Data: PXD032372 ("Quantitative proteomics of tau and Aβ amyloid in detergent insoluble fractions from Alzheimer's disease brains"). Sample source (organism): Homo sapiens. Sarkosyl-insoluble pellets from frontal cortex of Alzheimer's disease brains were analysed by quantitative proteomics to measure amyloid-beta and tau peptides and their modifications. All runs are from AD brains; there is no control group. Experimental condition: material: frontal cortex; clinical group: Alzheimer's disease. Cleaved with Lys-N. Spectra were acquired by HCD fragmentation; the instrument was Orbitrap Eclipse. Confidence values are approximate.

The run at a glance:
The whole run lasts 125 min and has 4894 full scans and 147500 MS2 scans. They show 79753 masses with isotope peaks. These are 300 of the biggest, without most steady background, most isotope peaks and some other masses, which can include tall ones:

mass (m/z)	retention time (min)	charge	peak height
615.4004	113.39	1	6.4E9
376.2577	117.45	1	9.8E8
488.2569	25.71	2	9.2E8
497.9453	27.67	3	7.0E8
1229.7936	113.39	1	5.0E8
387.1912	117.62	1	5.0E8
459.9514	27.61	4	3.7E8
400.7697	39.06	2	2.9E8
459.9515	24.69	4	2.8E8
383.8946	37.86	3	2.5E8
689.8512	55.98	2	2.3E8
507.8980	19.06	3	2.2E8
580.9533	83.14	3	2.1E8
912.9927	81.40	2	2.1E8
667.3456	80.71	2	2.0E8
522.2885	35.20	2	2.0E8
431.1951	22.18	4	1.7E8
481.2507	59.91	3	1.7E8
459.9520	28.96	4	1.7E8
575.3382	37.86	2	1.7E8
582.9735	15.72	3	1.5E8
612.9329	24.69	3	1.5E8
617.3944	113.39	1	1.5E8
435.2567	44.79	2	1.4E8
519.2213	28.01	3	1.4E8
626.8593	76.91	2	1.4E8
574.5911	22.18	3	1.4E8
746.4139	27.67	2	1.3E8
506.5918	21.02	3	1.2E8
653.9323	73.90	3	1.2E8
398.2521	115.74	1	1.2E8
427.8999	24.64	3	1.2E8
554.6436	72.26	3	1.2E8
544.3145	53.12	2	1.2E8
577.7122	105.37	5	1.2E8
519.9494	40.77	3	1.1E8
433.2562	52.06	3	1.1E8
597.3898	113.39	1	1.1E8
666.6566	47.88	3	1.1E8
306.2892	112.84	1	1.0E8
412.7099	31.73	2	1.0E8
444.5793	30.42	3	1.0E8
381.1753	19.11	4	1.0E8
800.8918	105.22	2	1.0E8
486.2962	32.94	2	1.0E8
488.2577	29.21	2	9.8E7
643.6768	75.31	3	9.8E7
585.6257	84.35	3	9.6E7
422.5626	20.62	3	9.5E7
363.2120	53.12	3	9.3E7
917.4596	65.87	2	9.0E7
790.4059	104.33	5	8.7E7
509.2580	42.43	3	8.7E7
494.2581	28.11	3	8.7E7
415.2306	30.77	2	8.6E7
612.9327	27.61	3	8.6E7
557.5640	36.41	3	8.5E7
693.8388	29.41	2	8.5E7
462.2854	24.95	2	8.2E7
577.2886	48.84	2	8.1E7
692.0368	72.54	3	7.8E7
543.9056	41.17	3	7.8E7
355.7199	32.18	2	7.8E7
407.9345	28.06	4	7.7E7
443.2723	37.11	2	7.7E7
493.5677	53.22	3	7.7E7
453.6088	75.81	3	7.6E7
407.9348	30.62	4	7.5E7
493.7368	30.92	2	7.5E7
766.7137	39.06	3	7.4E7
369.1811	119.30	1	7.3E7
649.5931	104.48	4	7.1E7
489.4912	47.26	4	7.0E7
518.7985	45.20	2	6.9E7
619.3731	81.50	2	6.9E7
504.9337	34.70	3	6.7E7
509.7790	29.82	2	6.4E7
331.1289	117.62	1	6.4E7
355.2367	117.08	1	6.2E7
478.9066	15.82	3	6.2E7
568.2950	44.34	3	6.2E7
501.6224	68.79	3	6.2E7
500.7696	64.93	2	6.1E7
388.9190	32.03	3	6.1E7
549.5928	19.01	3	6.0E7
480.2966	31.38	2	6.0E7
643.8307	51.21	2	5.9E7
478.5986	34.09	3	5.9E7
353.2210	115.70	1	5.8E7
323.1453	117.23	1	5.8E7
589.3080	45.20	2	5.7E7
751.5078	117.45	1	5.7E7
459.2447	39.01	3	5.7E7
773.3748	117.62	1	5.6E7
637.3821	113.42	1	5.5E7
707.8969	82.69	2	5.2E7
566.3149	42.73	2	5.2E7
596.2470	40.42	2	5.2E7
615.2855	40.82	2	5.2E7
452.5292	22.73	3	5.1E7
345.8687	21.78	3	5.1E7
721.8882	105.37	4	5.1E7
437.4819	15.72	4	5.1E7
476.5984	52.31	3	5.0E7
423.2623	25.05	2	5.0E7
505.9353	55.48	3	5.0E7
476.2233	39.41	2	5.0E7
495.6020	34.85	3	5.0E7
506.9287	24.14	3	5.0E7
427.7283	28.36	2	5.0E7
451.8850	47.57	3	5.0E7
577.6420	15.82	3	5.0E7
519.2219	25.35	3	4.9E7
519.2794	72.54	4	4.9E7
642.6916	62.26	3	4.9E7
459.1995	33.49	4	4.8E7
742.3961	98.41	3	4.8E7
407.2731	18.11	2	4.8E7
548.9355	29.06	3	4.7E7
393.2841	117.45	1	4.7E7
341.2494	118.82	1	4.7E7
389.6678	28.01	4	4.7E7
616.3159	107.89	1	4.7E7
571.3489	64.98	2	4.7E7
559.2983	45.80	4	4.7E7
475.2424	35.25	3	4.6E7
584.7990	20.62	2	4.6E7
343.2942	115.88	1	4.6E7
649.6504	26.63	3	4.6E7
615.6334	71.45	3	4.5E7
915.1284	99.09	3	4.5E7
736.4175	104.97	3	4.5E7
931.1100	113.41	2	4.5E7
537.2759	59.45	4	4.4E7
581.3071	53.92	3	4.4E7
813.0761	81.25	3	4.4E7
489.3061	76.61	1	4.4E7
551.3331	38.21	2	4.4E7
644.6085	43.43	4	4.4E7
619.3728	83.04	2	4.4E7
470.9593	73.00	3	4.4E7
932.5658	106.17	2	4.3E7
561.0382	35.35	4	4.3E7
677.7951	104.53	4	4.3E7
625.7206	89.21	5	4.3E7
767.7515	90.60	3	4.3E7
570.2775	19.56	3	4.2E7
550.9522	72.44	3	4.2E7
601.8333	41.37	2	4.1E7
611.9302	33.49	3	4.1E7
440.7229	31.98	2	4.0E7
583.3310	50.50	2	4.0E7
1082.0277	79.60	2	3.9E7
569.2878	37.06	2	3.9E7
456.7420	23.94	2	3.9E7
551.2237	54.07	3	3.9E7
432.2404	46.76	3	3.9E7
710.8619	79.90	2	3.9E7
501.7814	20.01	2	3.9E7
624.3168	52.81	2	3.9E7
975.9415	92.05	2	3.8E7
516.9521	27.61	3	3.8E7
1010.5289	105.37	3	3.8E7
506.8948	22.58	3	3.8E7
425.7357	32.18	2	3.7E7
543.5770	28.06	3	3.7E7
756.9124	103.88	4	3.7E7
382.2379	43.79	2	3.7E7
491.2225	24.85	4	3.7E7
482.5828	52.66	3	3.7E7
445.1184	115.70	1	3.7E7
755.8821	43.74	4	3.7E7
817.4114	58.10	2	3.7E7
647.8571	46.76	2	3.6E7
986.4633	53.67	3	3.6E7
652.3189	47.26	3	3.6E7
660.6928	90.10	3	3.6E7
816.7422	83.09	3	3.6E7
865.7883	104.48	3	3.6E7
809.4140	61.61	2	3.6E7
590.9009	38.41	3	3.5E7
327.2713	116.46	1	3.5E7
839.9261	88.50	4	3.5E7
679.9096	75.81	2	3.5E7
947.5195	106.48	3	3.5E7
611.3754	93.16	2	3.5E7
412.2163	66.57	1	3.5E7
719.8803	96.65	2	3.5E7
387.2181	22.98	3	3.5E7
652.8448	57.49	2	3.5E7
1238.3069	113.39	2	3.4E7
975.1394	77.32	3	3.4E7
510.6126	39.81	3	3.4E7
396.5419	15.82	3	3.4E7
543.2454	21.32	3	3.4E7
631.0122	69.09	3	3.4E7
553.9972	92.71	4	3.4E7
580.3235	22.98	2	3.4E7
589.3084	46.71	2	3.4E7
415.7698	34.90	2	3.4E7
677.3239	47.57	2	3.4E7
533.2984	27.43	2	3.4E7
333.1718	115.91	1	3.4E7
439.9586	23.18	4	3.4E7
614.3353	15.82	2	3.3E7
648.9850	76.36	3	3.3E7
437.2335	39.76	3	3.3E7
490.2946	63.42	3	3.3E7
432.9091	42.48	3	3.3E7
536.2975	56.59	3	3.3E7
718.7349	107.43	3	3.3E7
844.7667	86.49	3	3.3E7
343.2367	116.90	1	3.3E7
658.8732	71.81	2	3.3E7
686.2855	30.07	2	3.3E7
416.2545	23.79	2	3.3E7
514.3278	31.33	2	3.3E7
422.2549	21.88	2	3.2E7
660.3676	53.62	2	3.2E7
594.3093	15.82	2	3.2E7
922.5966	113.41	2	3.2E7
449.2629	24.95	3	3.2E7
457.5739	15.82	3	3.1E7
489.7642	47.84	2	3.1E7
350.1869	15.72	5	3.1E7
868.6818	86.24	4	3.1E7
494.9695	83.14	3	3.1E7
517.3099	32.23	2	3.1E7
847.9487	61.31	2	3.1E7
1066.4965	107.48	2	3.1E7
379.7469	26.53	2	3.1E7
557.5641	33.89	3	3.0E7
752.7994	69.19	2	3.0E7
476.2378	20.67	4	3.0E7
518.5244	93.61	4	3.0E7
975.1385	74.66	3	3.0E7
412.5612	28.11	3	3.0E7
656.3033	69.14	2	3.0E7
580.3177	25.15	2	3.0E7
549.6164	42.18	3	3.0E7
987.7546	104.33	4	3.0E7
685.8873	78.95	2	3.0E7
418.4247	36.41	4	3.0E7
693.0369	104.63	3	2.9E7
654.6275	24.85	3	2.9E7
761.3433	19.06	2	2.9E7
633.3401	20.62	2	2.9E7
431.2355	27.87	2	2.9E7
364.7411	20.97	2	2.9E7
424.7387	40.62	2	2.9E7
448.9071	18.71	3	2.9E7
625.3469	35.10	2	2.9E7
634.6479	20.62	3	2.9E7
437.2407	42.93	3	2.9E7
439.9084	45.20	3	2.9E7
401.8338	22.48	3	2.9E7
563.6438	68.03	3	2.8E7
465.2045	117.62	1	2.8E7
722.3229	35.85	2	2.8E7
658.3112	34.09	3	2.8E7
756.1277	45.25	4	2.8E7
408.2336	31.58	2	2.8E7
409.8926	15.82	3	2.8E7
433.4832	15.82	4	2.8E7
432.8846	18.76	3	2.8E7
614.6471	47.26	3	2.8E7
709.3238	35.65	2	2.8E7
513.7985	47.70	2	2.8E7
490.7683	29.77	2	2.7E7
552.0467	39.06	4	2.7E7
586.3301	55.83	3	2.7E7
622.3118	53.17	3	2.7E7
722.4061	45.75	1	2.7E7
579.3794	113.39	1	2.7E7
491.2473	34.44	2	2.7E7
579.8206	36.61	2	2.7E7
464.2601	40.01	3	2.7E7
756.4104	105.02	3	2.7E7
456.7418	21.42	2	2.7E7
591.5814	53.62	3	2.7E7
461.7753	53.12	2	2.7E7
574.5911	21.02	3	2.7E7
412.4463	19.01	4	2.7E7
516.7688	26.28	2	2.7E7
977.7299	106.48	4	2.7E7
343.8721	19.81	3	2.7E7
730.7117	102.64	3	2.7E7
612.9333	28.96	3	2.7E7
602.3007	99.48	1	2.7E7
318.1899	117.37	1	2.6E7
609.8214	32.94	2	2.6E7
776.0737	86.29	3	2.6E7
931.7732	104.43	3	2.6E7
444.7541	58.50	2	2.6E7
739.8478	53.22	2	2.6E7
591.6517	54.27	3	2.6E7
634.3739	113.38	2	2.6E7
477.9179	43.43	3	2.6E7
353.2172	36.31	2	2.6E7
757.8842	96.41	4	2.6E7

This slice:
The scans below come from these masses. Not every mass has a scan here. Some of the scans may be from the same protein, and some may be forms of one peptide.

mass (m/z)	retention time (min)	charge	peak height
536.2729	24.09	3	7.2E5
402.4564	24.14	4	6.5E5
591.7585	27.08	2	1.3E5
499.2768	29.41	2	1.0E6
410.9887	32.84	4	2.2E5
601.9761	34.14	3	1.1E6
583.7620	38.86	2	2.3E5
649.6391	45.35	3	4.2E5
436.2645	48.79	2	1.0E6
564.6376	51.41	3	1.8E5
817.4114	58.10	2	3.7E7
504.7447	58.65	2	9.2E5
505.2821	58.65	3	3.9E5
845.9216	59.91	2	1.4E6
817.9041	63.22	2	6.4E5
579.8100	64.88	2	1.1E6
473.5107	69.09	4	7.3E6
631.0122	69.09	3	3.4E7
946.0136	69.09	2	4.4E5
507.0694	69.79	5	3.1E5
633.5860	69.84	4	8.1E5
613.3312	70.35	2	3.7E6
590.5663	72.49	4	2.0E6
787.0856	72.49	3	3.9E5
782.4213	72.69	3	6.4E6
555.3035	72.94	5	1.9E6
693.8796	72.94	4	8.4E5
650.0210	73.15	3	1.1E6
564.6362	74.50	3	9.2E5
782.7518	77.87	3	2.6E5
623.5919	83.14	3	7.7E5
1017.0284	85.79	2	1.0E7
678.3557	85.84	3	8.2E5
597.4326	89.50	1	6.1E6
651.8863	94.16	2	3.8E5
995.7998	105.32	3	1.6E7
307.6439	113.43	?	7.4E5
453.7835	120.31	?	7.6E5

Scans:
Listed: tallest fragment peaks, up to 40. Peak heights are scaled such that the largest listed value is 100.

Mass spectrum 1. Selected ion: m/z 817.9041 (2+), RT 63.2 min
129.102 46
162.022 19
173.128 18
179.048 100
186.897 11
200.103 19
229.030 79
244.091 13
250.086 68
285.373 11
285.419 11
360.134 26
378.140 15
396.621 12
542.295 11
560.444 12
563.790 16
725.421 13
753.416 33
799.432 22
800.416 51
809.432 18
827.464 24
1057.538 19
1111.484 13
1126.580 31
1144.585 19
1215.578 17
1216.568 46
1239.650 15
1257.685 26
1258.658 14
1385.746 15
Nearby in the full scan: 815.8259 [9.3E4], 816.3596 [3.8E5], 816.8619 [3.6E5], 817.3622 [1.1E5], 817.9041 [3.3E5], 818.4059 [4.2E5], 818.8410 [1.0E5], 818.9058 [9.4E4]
Potential peptides:
#1 KVN(deam)QIGSVTESLQAC(cam) (0.80)
#2 KVN(deam)QIGSVTESIQAC(cam) (0.05)
#3 anything else (0.15)
Leucine and isoleucine cannot be told apart here.
Marked peaks (top candidate):
179.048	y1
250.086	y2
378.140	y3
827.464	b8
1057.538	b10
1144.585	b11
1257.685	b12
1385.746	b13
360.134	y3-H2O
1126.580	b11-H2O
563.790	b11-H2O^2+
1239.650	b12-H2O
200.103	internal QA
244.091	internal N(deam)Q

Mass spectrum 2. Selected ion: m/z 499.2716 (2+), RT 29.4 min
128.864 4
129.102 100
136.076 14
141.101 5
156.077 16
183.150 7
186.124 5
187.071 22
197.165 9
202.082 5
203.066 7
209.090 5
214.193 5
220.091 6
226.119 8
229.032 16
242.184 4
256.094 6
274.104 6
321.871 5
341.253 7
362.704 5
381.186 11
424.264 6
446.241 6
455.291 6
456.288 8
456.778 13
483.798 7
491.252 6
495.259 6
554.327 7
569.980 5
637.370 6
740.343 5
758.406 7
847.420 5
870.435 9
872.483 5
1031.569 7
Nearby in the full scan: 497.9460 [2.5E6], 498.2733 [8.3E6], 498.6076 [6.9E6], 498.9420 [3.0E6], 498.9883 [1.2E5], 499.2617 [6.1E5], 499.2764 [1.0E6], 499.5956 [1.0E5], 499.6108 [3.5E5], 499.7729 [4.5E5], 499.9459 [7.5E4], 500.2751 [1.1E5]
Potential peptides: no peptide assigned

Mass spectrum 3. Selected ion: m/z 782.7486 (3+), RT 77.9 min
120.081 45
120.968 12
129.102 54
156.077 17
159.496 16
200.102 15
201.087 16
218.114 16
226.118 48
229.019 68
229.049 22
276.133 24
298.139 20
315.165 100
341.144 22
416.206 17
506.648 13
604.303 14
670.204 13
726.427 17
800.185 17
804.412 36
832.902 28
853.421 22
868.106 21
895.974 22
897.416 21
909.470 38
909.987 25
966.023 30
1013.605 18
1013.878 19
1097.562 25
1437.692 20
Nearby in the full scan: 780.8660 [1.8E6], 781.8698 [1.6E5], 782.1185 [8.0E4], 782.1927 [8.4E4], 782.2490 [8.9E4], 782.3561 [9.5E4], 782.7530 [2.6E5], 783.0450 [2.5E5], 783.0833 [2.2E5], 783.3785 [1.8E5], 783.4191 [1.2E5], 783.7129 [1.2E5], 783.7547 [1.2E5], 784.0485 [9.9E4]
Potential peptides:
#1 KNLRVN(deam)AGDQPGADLGPLITPQA (0.70)
#2 KN(deam)LRVNAGDQPGADLGPLITPQA (0.15)
#3 anything else (0.15)
Localization is not certain.
Marked peaks (top candidate):
218.114	y2
315.165	y3
416.206	y4
726.427	b6
1097.562	b10
1437.692	b14
804.412	b16^2+
909.470	b18^2+
966.023	b19^2+
200.102	y2-H2O
201.087	y2-NH3
298.139	y3-NH3
226.118	b2-NH3
341.144	internal DQP

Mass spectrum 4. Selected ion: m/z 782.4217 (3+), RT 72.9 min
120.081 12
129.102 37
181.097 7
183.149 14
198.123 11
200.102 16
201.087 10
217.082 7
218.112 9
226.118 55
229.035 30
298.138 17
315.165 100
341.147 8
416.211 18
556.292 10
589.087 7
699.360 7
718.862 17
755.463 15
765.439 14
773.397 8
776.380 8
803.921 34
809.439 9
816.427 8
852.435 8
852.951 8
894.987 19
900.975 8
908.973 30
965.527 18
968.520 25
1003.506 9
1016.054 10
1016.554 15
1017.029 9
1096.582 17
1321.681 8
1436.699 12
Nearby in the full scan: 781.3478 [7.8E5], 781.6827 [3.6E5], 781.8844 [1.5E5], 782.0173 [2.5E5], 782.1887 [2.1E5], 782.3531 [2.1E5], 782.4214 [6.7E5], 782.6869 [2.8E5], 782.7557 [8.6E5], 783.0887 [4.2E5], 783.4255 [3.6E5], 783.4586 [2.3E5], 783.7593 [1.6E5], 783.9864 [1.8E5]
Potential peptides:
#1 KNLRVNAGDQPGADLGPLITPQA (0.90)
Marked peaks:
218.112	y2
315.165	y3
416.211	y4
968.520	b9
1096.582	b10
1321.681	b13
1436.699	b14
718.862	b14^2+
803.921	b16^2+
852.435	b17^2+
908.973	b18^2+
965.527	b19^2+
1016.054	b20^2+
200.102	y2-H2O
201.087	y2-NH3
298.138	y3-NH3
226.118	b2-NH3
1016.554	b20^2+ isotope

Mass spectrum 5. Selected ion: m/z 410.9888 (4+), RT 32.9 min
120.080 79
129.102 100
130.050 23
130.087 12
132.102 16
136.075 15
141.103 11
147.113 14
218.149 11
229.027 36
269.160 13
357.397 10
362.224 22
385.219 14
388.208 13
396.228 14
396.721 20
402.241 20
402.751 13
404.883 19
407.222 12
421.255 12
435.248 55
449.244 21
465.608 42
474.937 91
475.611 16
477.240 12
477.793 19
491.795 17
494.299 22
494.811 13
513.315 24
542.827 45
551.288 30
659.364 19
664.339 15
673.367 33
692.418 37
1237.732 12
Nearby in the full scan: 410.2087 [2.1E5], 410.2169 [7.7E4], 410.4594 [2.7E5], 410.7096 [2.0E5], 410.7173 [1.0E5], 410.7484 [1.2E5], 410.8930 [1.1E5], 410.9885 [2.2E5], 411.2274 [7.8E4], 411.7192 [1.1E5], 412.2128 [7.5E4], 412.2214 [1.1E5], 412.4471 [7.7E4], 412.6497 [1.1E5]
Potential peptides:
#1 KRRVAEELALEQAK (0.90)
Marked peaks:
147.113	y1
218.149	y2
659.364	y6
551.288	y10^2+
435.248	b7^2+
491.795	b8^2+
129.102	y1-H2O
130.087	y1-NH3

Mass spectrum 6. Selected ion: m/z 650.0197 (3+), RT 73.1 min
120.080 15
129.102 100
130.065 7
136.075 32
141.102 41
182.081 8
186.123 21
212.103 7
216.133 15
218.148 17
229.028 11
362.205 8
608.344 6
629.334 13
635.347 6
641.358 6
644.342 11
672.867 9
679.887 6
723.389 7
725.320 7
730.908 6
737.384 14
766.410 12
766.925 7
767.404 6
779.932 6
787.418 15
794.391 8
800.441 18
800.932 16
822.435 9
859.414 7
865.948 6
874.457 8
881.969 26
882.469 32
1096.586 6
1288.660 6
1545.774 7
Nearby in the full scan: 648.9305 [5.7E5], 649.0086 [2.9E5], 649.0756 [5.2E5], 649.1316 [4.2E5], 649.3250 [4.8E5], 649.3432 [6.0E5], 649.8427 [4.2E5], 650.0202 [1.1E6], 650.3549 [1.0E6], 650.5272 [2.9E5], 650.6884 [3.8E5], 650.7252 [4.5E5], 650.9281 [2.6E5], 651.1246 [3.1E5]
Potential peptides:
#1 K(cam)YNQLLRIEEELGSKA (0.50)
#2 (cam)-KYNQLLRIEEELGSKA (0.40)
Localization is not certain.
Marked peaks (top candidate):
218.148	y2
362.205	y4
800.441	y14^2+
881.969	y15^2+
608.344	b9^2+
672.867	b10^2+
737.384	b11^2+
822.435	b13^2+
865.948	b14^2+
644.342	precursor-NH3^3+
136.075	Y immonium
882.469	y15^2+ isotope

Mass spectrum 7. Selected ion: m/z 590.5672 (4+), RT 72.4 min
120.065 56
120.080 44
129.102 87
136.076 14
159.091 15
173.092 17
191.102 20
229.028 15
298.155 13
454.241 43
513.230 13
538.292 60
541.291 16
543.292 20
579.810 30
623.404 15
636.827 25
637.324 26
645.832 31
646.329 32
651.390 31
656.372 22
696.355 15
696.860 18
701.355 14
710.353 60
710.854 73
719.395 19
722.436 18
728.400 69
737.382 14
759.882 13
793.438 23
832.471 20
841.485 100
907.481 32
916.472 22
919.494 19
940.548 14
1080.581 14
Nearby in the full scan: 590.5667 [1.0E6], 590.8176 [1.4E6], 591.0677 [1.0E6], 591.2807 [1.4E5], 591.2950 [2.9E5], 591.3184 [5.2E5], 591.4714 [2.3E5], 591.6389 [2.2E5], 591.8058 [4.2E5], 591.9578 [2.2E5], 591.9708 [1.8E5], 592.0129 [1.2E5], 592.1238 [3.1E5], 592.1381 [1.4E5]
Potential peptides:
#1 KWIDIHNPATNEVIGRVPQAT (0.99)
Marked peaks:
120.065	y1
191.102	y2
728.400	y7
841.485	y8
940.548	y9
543.292	b4
656.372	b5
793.438	b6
907.481	b7
454.241	b7^2+
538.292	b9^2+
645.832	b11^2+
710.353	b12^2+
759.882	b13^2+
173.092	y2-H2O
298.155	b2-NH3
579.810	b10-H2O^2+
636.827	b11-H2O^2+
637.324	b11-NH3^2+
701.355	b12-H2O^2+
513.230	internal PATNE
159.091	W immonium
646.329	b11^2+ isotope
710.854	b12^2+ isotope

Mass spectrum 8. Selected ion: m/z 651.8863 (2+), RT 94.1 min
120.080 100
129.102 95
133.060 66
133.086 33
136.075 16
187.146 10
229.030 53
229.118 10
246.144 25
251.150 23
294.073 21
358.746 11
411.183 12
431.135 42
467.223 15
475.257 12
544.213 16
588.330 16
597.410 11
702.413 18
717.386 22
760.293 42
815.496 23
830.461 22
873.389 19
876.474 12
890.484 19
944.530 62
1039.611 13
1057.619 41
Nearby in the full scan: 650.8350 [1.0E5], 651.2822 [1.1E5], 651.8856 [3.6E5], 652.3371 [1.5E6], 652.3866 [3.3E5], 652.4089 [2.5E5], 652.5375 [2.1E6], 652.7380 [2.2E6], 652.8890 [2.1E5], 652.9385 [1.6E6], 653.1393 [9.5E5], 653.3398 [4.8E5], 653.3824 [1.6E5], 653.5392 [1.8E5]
Potential peptides:
#1 KVPITYLELLN (0.99)
Marked peaks:
133.060	y1
246.144	y2
702.413	b6
815.496	b7
944.530	b8
1057.619	b9
229.118	y2-NH3
1039.611	b9-H2O
588.330	internal PITYL
136.075	Y immonium

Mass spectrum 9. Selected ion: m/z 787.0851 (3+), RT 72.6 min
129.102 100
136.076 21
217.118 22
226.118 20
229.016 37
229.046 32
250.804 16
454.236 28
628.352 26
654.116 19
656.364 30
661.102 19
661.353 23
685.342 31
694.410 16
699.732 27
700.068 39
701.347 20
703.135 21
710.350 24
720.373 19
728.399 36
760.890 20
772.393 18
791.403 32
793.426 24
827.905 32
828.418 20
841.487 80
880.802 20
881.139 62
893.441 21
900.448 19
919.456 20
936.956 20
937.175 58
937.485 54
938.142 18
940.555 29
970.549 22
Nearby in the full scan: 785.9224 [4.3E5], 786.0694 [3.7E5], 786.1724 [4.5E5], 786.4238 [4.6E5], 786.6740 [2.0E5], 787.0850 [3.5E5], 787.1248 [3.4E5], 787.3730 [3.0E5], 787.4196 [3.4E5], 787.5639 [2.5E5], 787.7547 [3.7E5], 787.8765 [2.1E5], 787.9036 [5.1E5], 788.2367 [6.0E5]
The same neutral mass as scan 7, in a different charge state and at about the same time. Recurring here: scan 7's b5, b6, b7^2+, b12^2+, y7, y8 and y9.
Potential peptides:
#1 KWIDIHNPATNEVIGRVPQAT (0.90)
Marked peaks:
728.399	y7
841.487	y8
940.555	y9
656.364	b5
793.426	b6
454.236	b7^2+
710.350	b12^2+
701.347	b12-H2O^2+

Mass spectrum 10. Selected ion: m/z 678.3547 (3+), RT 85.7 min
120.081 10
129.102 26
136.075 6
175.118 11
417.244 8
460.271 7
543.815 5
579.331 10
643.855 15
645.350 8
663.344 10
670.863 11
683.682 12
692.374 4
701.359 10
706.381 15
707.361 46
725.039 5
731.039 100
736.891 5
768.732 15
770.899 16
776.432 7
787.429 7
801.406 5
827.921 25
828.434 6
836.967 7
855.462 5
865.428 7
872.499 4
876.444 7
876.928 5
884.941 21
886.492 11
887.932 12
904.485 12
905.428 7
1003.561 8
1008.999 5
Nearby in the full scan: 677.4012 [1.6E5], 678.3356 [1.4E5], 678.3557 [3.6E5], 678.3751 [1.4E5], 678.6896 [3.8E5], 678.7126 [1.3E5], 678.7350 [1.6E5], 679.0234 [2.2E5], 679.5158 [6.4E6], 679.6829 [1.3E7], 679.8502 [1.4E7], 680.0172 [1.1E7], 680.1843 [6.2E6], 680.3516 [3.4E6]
Potential peptides:
#1 KFTASAGIQVVGDDLTVTNP (0.60)
#2 anything else (0.40)
Marked peaks:
663.344	b7
776.432	b8
904.485	b9
1003.561	b10
886.492	b9-H2O
120.081	F immonium

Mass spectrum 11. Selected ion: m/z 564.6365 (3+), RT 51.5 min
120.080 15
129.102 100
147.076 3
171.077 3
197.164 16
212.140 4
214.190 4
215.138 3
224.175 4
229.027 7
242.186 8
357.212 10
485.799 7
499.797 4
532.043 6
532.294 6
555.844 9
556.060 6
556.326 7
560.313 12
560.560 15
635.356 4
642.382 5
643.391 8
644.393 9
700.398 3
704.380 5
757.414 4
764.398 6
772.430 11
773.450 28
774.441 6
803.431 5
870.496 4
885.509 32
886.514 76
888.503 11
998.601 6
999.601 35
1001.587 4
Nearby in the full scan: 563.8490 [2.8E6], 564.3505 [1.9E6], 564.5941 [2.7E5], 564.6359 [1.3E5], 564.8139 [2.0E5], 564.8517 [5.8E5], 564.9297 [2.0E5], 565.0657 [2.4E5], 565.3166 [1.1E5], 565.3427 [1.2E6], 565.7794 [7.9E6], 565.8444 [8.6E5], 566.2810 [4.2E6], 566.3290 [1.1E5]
Potential peptides:
#1 KKSLEDQVEM(ox)LRTV (0.60)
#2 anything else (0.40)
Marked peaks:
635.356	y5
764.398	y6
129.102	b2^2+
700.398	y6-CH4SO
Likely co-fragmented peptide: KILENLRLQ/2 at m/z 563.85, with y1 147.076, b2 242.186, y5 643.391, y6 772.430, y7 885.509, y8 998.601

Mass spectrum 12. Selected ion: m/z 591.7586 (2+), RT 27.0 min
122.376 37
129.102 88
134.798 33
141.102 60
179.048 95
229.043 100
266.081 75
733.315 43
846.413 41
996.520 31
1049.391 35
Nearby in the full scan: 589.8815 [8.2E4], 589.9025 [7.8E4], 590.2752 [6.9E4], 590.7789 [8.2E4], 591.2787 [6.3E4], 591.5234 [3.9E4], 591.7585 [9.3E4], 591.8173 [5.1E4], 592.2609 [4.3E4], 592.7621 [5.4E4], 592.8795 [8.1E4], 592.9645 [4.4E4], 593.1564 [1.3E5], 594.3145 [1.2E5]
Potential peptides:
#1 KAEM(ox)DAAIASC(cam) (0.90)
Marked peaks:
179.048	y1
266.081	y2
733.315	b7
846.413	b8

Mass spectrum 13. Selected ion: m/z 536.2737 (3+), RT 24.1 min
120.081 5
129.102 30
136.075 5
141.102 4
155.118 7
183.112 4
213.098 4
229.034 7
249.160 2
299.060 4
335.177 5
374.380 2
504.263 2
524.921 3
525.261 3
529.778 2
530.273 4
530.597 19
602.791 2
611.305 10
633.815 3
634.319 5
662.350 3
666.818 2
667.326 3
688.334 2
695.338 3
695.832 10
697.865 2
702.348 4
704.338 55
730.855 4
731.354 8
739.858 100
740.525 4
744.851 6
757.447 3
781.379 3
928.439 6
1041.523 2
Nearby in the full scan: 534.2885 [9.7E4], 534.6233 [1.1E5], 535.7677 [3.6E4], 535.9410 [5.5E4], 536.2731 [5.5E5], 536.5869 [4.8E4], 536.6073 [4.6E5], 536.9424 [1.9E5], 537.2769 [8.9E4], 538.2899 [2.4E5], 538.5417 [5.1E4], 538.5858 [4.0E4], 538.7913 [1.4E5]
Potential peptides:
#1 KAGEYIFERGSRHG (0.99)
Marked peaks:
213.098	y2
335.177	y6^2+
529.778	y9^2+
611.305	y10^2+
704.338	y12^2+
739.858	y13^2+
662.350	b6
697.865	b12^2+
781.379	y7-NH3
928.439	y8-NH3
1041.523	y9-NH3
602.791	y10-NH3^2+
666.818	y11-H2O^2+
667.326	y11-NH3^2+
695.338	y12-H2O^2+
695.832	y12-NH3^2+
730.855	y13-H2O^2+
731.354	y13-NH3^2+
183.112	b2-NH3
120.081	b3-H2O^2+
530.273	precursor-H2O^3+
530.597	precursor-NH3^3+
136.075	Y immonium

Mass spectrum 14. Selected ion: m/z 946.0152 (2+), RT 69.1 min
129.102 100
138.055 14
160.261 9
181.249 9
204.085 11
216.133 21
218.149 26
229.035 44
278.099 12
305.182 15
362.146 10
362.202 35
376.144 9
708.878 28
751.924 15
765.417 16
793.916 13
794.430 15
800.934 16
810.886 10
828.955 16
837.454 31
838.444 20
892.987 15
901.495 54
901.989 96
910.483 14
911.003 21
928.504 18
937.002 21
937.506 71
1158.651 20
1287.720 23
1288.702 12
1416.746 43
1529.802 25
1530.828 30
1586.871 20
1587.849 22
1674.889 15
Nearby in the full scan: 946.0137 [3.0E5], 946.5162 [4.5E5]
Potential peptides:
#1 KYNQLLRIEEELGSKA (0.90)
Marked peaks:
218.149	y2
305.182	y3
362.202	y4
1158.651	b9
1287.720	b10
1416.746	b11
708.878	b11^2+
765.417	b12^2+
1586.871	b13
793.916	b13^2+
837.454	b14^2+
901.495	b15^2+
892.987	b15-NH3^2+
937.002	precursor-H2O^2+
937.506	precursor-NH3^2+
216.133	internal SK
901.989	b15^2+ isotope

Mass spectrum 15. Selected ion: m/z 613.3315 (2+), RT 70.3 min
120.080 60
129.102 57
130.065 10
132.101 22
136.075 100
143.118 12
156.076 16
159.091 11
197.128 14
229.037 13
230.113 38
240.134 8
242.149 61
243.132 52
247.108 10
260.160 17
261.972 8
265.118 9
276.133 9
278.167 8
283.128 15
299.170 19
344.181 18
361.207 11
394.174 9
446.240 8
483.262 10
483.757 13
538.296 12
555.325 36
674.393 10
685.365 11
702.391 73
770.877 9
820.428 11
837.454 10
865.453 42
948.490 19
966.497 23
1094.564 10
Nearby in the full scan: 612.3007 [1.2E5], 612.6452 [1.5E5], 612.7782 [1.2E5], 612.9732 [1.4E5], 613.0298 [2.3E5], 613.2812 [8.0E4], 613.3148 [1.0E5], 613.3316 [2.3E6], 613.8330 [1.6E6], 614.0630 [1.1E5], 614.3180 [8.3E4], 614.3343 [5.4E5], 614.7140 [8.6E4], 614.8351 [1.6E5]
Potential peptides:
#1 KQGIQFYTQL (0.99)
Marked peaks:
132.101	y1
260.160	y2
361.207	y3
555.325	b5
278.167	b5^2+
702.391	b6
865.453	b7
966.497	b8
483.757	b8^2+
1094.564	b9
242.149	y2-H2O
243.132	y2-NH3
344.181	y3-NH3
240.134	b2-NH3
538.296	b5-NH3
685.365	b6-NH3
948.490	b8-H2O
674.393	a6
837.454	a7
230.113	internal TQ
247.108	internal YT-H2O
265.118	internal YT
276.133	internal QF
299.170	internal QGI
446.240	internal GIQF
120.080	F immonium
136.075	Y immonium

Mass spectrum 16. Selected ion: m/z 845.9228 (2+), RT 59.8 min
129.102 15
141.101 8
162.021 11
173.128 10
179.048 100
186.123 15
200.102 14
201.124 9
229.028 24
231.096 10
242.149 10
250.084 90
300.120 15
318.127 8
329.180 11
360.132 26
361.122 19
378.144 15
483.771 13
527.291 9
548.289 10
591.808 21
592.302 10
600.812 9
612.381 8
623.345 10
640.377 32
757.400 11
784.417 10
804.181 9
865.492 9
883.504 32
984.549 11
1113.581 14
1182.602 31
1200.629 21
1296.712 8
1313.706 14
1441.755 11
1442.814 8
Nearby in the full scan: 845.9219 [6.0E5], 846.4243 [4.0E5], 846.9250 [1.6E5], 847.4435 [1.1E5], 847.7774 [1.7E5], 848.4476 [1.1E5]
Potential peptides:
#1 (cam)-KVNQIGSVTESLQAC(cam) (0.70)
#2 K(cam)VNQIGSVTESIQAC(cam) (0.10)
#3 (cam)-KVNQIGSVTESIQAC(cam) (0.05)
#4 anything else (0.15)
Marked peaks (top candidate):
179.048	y1
250.084	y2
378.144	y3
186.123	b1
527.291	b4
640.377	b5
784.417	b7
883.504	b8
984.549	b9
1113.581	b10
1200.629	b11
600.812	b11^2+
1313.706	b12
1441.755	b13
360.132	y3-H2O
361.122	y3-NH3
623.345	b5-NH3
865.492	b8-H2O
483.771	b9-H2O^2+
548.289	b10-H2O^2+
1182.602	b11-H2O
591.808	b11-H2O^2+
592.302	b11-NH3^2+
612.381	a5
173.128	internal VT-CO
200.102	internal QA
201.124	internal VT
231.096	internal TE
242.149	internal QI
300.120	internal TES-H2O
318.127	internal TES
329.180	internal SLQ

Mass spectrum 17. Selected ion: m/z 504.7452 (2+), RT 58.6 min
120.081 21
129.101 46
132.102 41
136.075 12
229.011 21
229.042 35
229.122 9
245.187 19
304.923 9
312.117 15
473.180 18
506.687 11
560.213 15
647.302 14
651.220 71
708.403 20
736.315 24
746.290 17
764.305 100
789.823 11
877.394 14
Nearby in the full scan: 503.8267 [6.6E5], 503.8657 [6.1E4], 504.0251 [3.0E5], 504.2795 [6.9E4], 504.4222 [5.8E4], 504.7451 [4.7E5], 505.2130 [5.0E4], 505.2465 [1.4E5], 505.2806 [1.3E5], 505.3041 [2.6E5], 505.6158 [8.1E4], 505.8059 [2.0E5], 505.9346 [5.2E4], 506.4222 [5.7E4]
Potential peptides:
#1 KSC(cam)N(deam)C(cam)LLL (0.85)
#2 anything else (0.15)
Marked peaks:
132.102	y1
245.187	y2
651.220	b5
764.305	b6
877.394	b7
473.180	b4-H2O
746.290	b6-H2O
736.315	a6

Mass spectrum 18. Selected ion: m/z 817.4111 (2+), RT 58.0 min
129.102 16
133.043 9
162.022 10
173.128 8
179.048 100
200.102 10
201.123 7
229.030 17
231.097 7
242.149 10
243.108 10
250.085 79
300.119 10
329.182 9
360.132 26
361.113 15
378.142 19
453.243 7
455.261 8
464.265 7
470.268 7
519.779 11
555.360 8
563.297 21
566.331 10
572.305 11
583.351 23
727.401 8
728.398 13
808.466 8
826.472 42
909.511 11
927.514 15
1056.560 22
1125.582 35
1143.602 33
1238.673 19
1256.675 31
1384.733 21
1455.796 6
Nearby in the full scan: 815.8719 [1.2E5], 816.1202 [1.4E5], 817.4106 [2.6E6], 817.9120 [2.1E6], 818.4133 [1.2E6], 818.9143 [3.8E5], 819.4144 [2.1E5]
Potential peptides:
#1 KVNQIGSVTESLQAC(cam) (0.75)
#2 KVNQIGSVTESIQAC(cam) (0.20)
Leucine and isoleucine cannot be told apart here.
Marked peaks (top candidate):
179.048	y1
250.085	y2
378.142	y3
470.268	b4
583.351	b5
727.401	b7
826.472	b8
927.514	b9
464.265	b9^2+
1056.560	b10
1143.602	b11
572.305	b11^2+
1256.675	b12
1384.733	b13
1455.796	b14
728.398	b14^2+
360.132	y3-H2O
361.113	y3-NH3
453.243	b4-NH3
566.331	b5-NH3
808.466	b8-H2O
909.511	b9-H2O
455.261	b9-H2O^2+
519.779	b10-H2O^2+
1125.582	b11-H2O
563.297	b11-H2O^2+
1238.673	b12-H2O
555.360	a5
173.128	internal VT-CO
200.102	internal QA
201.123	internal VT
231.097	internal TE
242.149	internal QI
243.108	internal NQ
329.182	internal SLQ
133.043	C(cam) immonium

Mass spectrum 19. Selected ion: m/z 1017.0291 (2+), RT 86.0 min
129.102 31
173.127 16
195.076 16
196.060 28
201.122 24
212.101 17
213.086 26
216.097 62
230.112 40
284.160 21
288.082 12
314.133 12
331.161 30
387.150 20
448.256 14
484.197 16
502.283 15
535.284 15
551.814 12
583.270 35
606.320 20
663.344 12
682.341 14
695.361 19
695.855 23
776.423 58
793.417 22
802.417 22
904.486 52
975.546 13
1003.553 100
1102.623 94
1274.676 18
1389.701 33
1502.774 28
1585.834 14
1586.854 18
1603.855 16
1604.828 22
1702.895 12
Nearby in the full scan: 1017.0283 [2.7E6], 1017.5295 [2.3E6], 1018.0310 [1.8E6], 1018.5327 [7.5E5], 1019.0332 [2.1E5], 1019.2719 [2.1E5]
Potential peptides:
#1 KFTASAGIQVVGDDLTVTNP (0.99)
Marked peaks:
230.112	y2
331.161	y3
1585.834	y16
448.256	b4
535.284	b5
606.320	b6
663.344	b7
776.423	b8
904.486	b9
1003.553	b10
502.283	b10^2+
1102.623	b11
551.814	b11^2+
1274.676	b13
1389.701	b14
695.361	b14^2+
1502.774	b15
1603.855	b16
802.417	b16^2+
1702.895	b17
212.101	y2-H2O
213.086	y2-NH3
314.133	y3-NH3
793.417	b16-H2O^2+
173.127	internal TV-CO
201.122	internal TV
216.097	internal TN
288.082	internal GDD
387.150	internal VGDD

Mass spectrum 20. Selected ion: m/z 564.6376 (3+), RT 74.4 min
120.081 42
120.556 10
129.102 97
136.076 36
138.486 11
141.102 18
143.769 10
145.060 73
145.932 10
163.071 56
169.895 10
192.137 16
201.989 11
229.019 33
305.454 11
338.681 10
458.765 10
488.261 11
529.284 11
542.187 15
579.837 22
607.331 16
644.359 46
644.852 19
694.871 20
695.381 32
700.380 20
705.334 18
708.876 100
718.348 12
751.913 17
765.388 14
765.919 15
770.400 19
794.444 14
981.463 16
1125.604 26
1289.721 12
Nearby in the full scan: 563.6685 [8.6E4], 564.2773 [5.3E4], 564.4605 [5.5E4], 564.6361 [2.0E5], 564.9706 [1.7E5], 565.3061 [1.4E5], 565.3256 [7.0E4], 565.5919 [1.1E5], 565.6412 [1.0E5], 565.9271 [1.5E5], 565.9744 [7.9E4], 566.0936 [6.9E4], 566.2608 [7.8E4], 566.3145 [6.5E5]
Potential peptides:
#1 KYNQLLRIEEELGS (0.90)
Marked peaks:
163.071	y2
458.765	b7^2+
579.837	b9^2+
644.359	b10^2+
708.876	b11^2+
145.060	y2-H2O
136.076	Y immonium

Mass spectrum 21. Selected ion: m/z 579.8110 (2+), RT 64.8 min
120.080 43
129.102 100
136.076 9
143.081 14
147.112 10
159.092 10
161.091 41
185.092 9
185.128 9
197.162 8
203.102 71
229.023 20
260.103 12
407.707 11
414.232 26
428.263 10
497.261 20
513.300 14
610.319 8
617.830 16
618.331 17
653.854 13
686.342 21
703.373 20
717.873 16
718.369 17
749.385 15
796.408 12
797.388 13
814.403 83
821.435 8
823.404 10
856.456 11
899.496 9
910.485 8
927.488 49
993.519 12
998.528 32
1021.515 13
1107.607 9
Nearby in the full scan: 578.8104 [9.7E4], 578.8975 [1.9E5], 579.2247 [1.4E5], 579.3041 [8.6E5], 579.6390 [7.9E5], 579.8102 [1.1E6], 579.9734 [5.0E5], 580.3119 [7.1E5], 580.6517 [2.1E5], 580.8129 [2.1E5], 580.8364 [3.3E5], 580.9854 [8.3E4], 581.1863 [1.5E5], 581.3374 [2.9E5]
Potential peptides:
#1 KLWEEQLAAA (0.99)
Marked peaks:
161.091	y2
428.263	b3
686.342	b5
814.403	b6
407.707	b6^2+
927.488	b7
998.528	b8
143.081	y2-H2O
899.496	a7
159.092	W immonium

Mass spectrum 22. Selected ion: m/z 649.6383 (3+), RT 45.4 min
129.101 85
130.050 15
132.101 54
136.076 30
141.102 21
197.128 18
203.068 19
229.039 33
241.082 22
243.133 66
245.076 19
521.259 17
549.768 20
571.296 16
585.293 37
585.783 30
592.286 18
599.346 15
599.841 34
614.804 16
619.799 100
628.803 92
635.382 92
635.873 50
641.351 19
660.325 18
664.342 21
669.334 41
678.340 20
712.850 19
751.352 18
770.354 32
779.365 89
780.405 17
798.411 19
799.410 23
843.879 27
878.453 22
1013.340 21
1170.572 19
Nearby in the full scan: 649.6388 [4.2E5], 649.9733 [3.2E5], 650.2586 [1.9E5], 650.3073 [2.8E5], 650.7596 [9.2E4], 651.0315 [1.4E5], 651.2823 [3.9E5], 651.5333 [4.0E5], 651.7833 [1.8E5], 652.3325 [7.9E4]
Potential peptides:
#1 KSQRYSGAYGASVSDEEL (0.99)
Marked peaks:
132.101	y1
878.453	b8
521.259	b9^2+
549.768	b10^2+
585.293	b11^2+
628.803	b12^2+
678.340	b13^2+
779.365	b15^2+
843.879	b16^2+
243.133	y2-H2O
619.799	b12-H2O^2+
669.334	b13-H2O^2+
712.850	b14-H2O^2+
770.354	b15-H2O^2+
245.076	internal DE
136.076	Y immonium

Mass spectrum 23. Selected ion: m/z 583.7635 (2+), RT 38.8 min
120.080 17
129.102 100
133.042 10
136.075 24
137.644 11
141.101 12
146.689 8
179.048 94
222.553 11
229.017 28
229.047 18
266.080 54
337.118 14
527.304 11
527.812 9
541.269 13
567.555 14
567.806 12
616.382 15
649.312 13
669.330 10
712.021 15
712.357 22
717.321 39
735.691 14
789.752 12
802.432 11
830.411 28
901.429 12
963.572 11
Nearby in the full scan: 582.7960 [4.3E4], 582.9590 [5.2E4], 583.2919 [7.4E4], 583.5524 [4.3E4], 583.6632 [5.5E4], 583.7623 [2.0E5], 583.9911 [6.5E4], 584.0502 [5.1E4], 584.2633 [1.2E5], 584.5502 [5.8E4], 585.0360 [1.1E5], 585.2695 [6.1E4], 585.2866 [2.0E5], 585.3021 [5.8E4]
Against scan 12, this peptide measures about 15.99 Da lighter. Recurring here: that scan's y1 and y2. Moved by the same mass: that scan's b7 to 717.321, b8 to 830.411.
Potential peptides:
#1 KAEMDAAIASC(cam) (0.90)
Marked peaks:
179.048	y1
266.080	y2
337.118	y3
717.321	b7
830.411	b8
133.042	C(cam) immonium

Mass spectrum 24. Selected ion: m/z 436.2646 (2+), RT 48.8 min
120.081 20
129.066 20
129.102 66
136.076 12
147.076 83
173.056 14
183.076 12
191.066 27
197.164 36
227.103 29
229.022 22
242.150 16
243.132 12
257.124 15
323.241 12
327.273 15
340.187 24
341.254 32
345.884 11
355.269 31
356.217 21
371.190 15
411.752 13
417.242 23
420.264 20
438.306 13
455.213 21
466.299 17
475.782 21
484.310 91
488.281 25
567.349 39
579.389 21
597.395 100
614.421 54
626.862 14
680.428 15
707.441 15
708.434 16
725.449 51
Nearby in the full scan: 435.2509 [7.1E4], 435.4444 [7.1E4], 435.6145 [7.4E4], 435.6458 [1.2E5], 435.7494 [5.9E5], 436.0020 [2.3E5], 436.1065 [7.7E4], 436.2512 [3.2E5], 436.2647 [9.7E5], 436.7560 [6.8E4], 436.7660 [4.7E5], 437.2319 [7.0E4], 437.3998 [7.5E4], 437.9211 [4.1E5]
Potential peptides:
#1 KLIELQAG (0.90)
Marked peaks:
147.076	y2
355.269	b3
484.310	b4
597.395	b5
725.449	b6
129.066	y2-H2O
257.124	y3-H2O
371.190	y4-NH3
466.299	b4-H2O
579.389	b5-H2O
707.441	b6-H2O
327.273	a3
242.150	internal LQ
243.132	internal IE
356.217	internal LIE

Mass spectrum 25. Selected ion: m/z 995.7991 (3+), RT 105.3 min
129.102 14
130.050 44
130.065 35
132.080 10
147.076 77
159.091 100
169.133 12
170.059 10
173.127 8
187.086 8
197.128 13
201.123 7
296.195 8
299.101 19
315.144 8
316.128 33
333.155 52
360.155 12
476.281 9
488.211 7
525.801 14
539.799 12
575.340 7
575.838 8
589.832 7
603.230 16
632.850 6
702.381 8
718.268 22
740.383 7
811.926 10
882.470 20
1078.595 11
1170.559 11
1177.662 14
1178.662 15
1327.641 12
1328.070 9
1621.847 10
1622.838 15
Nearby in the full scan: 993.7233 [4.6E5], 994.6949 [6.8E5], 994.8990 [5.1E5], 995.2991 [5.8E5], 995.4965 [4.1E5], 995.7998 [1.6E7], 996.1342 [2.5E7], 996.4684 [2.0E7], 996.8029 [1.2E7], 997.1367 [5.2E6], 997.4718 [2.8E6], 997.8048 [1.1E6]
Potential peptides:
#1 KSFIKDYPVVSIEDPFDQDDWGAWQ (0.90)
Marked peaks:
147.076	y1
333.155	y2
476.281	b4
882.470	b7
1078.595	b9
539.799	b9^2+
1177.662	b10
632.850	b11^2+
1621.847	b14
130.050	y1-NH3
315.144	y2-H2O
316.128	y2-NH3
702.381	b6-NH3
169.133	internal PV-CO
173.127	internal SI-CO
197.128	internal PV
201.123	internal SI
296.195	internal PVV
360.155	internal DPF
488.211	internal PFDQ
718.268	internal PFDQDD
159.091	W immonium
1178.662	b10 isotope
1622.838	b14 isotope

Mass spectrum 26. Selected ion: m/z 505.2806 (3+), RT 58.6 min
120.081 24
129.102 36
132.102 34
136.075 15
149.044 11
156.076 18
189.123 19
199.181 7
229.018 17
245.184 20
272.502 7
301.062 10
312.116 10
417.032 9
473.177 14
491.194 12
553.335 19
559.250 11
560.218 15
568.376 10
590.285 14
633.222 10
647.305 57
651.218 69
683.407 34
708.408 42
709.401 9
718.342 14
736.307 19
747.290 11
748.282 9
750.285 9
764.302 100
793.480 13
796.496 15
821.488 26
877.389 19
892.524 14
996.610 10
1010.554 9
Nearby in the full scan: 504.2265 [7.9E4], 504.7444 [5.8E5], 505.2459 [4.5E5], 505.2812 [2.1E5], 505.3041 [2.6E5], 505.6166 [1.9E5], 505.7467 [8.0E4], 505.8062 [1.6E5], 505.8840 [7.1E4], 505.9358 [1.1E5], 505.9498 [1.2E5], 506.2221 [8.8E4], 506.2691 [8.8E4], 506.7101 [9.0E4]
Potential peptides:
#1 KLNLVDLAGSERQA (0.90)
Marked peaks:
590.285	y5
647.305	y6
718.342	y7
568.376	b5
683.407	b6
796.496	b7

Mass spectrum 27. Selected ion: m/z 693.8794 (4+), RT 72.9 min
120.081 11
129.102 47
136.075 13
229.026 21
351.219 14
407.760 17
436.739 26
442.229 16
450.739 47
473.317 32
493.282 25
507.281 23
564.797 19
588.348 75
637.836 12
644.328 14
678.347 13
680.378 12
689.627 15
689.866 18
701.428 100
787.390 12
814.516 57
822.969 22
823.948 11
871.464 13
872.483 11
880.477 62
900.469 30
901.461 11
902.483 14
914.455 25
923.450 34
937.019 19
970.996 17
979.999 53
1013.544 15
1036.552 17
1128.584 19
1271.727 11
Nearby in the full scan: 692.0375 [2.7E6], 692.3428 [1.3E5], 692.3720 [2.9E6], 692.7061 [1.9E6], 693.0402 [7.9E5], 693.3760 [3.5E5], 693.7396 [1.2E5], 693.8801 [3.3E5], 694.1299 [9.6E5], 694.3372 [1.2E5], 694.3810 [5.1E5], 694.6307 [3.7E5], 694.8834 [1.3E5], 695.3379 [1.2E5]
Potential peptides:
#1 KERVC(cam)NLIDSGTKEGASILLDGRKI (0.90)
Marked peaks:
473.317	y4
588.348	y5
701.428	y6
351.219	y6^2+
814.516	y7
407.760	y7^2+
1271.727	y12
822.969	y16^2+
880.477	y17^2+
937.019	y18^2+
787.390	b6
900.469	b7
450.739	b7^2+
1013.544	b8
507.281	b8^2+
1128.584	b9
564.797	b9^2+
923.450	b17^2+
979.999	b18^2+
1036.552	b19^2+
871.464	y17-H2O^2+
442.229	b7-NH3^2+
678.347	b12-H2O^2+
914.455	b17-H2O^2+
970.996	b18-H2O^2+
689.627	precursor-NH3^4+

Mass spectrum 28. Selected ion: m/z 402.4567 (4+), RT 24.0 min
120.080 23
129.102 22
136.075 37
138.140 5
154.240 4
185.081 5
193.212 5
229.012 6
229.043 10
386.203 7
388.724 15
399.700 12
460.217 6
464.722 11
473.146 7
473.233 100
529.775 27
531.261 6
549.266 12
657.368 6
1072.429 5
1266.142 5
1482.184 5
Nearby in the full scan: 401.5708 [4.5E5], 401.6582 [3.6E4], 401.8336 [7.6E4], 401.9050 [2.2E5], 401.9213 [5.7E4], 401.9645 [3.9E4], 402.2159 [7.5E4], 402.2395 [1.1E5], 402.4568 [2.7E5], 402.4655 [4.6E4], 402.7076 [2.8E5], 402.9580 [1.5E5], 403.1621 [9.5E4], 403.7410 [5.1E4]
Potential peptides:
#1 KAGEYIFERGSRHG (0.90)
Marked peaks:
399.700	y7^2+
473.233	y8^2+
529.775	y9^2+
386.203	b4
549.266	b5
464.722	y8-NH3^2+
120.080	b3-H2O^2+
531.261	b5-H2O
136.075	Y immonium

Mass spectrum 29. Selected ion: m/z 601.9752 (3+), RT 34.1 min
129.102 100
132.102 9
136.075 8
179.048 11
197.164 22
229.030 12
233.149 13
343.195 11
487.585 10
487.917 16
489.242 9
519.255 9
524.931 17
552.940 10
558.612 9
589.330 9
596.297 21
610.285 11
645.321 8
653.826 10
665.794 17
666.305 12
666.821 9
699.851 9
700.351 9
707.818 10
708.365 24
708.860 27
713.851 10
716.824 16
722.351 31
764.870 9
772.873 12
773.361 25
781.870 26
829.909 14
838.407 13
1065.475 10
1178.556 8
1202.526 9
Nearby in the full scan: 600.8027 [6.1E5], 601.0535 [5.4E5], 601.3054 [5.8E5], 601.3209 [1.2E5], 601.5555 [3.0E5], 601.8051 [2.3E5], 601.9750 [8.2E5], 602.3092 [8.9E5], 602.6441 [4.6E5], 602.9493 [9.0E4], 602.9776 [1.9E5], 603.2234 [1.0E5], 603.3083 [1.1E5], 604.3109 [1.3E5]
Potential peptides:
#1 KILQC(cam)YRENTHQTL (0.90)
Marked peaks:
132.102	y1
233.149	y2
781.870	y12^2+
838.407	y13^2+
653.826	b10^2+
722.351	b11^2+
343.195	y3-H2O
716.824	y11-NH3^2+
772.873	y12-H2O^2+
773.361	y12-NH3^2+
829.909	y13-NH3^2+
645.321	b10-NH3^2+
713.851	b11-NH3^2+
596.297	precursor-NH3^3+
136.075	Y immonium

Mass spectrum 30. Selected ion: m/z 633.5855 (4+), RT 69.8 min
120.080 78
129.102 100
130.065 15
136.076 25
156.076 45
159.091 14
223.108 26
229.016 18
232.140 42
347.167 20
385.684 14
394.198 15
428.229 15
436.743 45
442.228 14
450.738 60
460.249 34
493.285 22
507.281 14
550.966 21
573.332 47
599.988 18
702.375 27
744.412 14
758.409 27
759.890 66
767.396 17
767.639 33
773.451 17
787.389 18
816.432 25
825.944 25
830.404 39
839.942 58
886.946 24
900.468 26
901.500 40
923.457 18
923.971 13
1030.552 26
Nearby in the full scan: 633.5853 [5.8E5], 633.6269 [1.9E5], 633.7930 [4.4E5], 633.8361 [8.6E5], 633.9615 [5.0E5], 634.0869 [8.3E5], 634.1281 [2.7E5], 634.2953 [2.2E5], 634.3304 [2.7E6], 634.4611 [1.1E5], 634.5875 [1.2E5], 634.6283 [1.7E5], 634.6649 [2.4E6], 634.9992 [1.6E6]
Compared with scan 27, the neutral mass is about 241.18 Da lighter. The peaks in common include that scan's b6, b7, b7^2+, b8^2+ and b17^2+. Moved by the same mass: scan 27's y4 to 232.140 (y2 here), y5 to 347.167 (y3 here), y6 to 460.249 (y4 here), y7 to 573.332 (y5 here), y12 to 1030.552 (y10 here).
Potential peptides:
#1 KERVC(cam)NLIDSGTKEGASILLDGR (0.99)
Marked peaks:
232.140	y2
347.167	y3
460.249	y4
573.332	y5
773.451	y7
901.500	y9
1030.552	y10
702.375	y14^2+
759.890	y15^2+
816.432	y16^2+
787.389	b6
394.198	b6^2+
900.468	b7
450.738	b7^2+
507.281	b8^2+
923.457	b17^2+
767.396	b21^3+
385.684	b6-NH3^2+
442.228	b7-NH3^2+

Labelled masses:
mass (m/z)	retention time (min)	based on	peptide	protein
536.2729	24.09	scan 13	KAGEYIFERGSRHG	ALDH6A1
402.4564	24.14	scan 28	KAGEYIFERGSRHG	ALDH6A1
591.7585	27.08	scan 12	KAEM(ox)DAAIASC(cam)	ALDH6A1
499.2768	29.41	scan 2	no label	-
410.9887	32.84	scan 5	KRRVAEELALEQAK	CHCHD3
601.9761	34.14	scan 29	KILQC(cam)YRENTHQTL	CHCHD3
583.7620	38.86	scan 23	KAEMDAAIASC(cam)	ALDH6A1
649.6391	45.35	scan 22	KSQRYSGAYGASVSDEEL	CHCHD3
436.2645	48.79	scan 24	KLIELQAG	PRKCSH
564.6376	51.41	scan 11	KKSLEDQVEM(ox)LRTV (uncertain)	PRKCSH, if the peptide is right
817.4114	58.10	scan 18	KVNQIGSVTESLQAC(cam) (I or L uncertain)	ENO1 (or a close relative)
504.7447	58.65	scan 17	KSC(cam)N(deam)C(cam)LLL	ENO1
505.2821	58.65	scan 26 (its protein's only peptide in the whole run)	KLNLVDLAGSERQA	KIF3B (rests on one peptide)
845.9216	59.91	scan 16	(cam)-KVNQIGSVTESLQAC(cam) (site uncertain)	ENO1 (or a close relative)
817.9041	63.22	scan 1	KVN(deam)QIGSVTESLQAC(cam) (I or L uncertain)	ENO1 (or a close relative)
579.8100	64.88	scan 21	KLWEEQLAAA	PRKCSH
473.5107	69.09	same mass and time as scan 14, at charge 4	KYNQLLRIEEELGSKA	ENO1
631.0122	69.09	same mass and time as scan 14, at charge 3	KYNQLLRIEEELGSKA	ENO1
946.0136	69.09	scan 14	KYNQLLRIEEELGSKA	ENO1
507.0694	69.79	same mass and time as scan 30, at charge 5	KERVC(cam)NLIDSGTKEGASILLDGR	ALDH6A1
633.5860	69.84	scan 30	KERVC(cam)NLIDSGTKEGASILLDGR	ALDH6A1
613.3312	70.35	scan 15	KQGIQFYTQL	ALDH6A1
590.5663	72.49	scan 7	KWIDIHNPATNEVIGRVPQAT	ALDH6A1
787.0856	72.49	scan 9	KWIDIHNPATNEVIGRVPQAT	ALDH6A1
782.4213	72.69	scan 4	KNLRVNAGDQPGADLGPLITPQA	ALDH6A1
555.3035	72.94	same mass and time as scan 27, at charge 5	KERVC(cam)NLIDSGTKEGASILLDGRKI	ALDH6A1
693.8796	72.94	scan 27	KERVC(cam)NLIDSGTKEGASILLDGRKI	ALDH6A1
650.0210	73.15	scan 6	K(cam)YNQLLRIEEELGSKA (site uncertain)	ENO1
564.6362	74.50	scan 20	KYNQLLRIEEELGS	ENO1
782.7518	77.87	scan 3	KNLRVN(deam)AGDQPGADLGPLITPQA (site uncertain)	ALDH6A1
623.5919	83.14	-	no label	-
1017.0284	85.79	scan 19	KFTASAGIQVVGDDLTVTNP	ENO1
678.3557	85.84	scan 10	KFTASAGIQVVGDDLTVTNP (uncertain)	ENO1, if the peptide is right
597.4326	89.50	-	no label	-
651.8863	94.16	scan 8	KVPITYLELLN	SH3GLB1
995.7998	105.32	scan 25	KSFIKDYPVVSIEDPFDQDDWGAWQ	ENO1
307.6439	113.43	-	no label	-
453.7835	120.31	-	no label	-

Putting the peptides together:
- Scans 1, 6, 14, 16, 17, 18, 19, 20 and 25: 6 peptides of Alpha-enolase (ENO1, P06733). These scans cover residues 281-325, 335-357 and 406-421 of its 434 residues. 1 of the peptides could also come from a close relative. Scan 10 may belong here too.
- Scans 3, 4, 7, 9, 12, 13, 15, 23, 27, 28 and 30: 7 peptides of Methylmalonate-semialdehyde/malonate-semialdehyde dehydrogenase [acylating], mitochondrial (ALDH6A1, Q02252). These scans cover residues 55-86, 264-277, 341-388 and 500-509 of its 535 residues.
- Scans 5, 22 and 29: 3 peptides of MICOS complex subunit MIC19 (CHCHD3, Q9NX63). These scans cover residues 45-76 and 189-202 of its 227 residues.
- Scans 21 and 24: 2 peptides of Glucosidase 2 subunit beta (PRKCSH, P14314). These scans cover residues 158-165 and 196-205 of its 528 residues. Scan 11 may belong here too.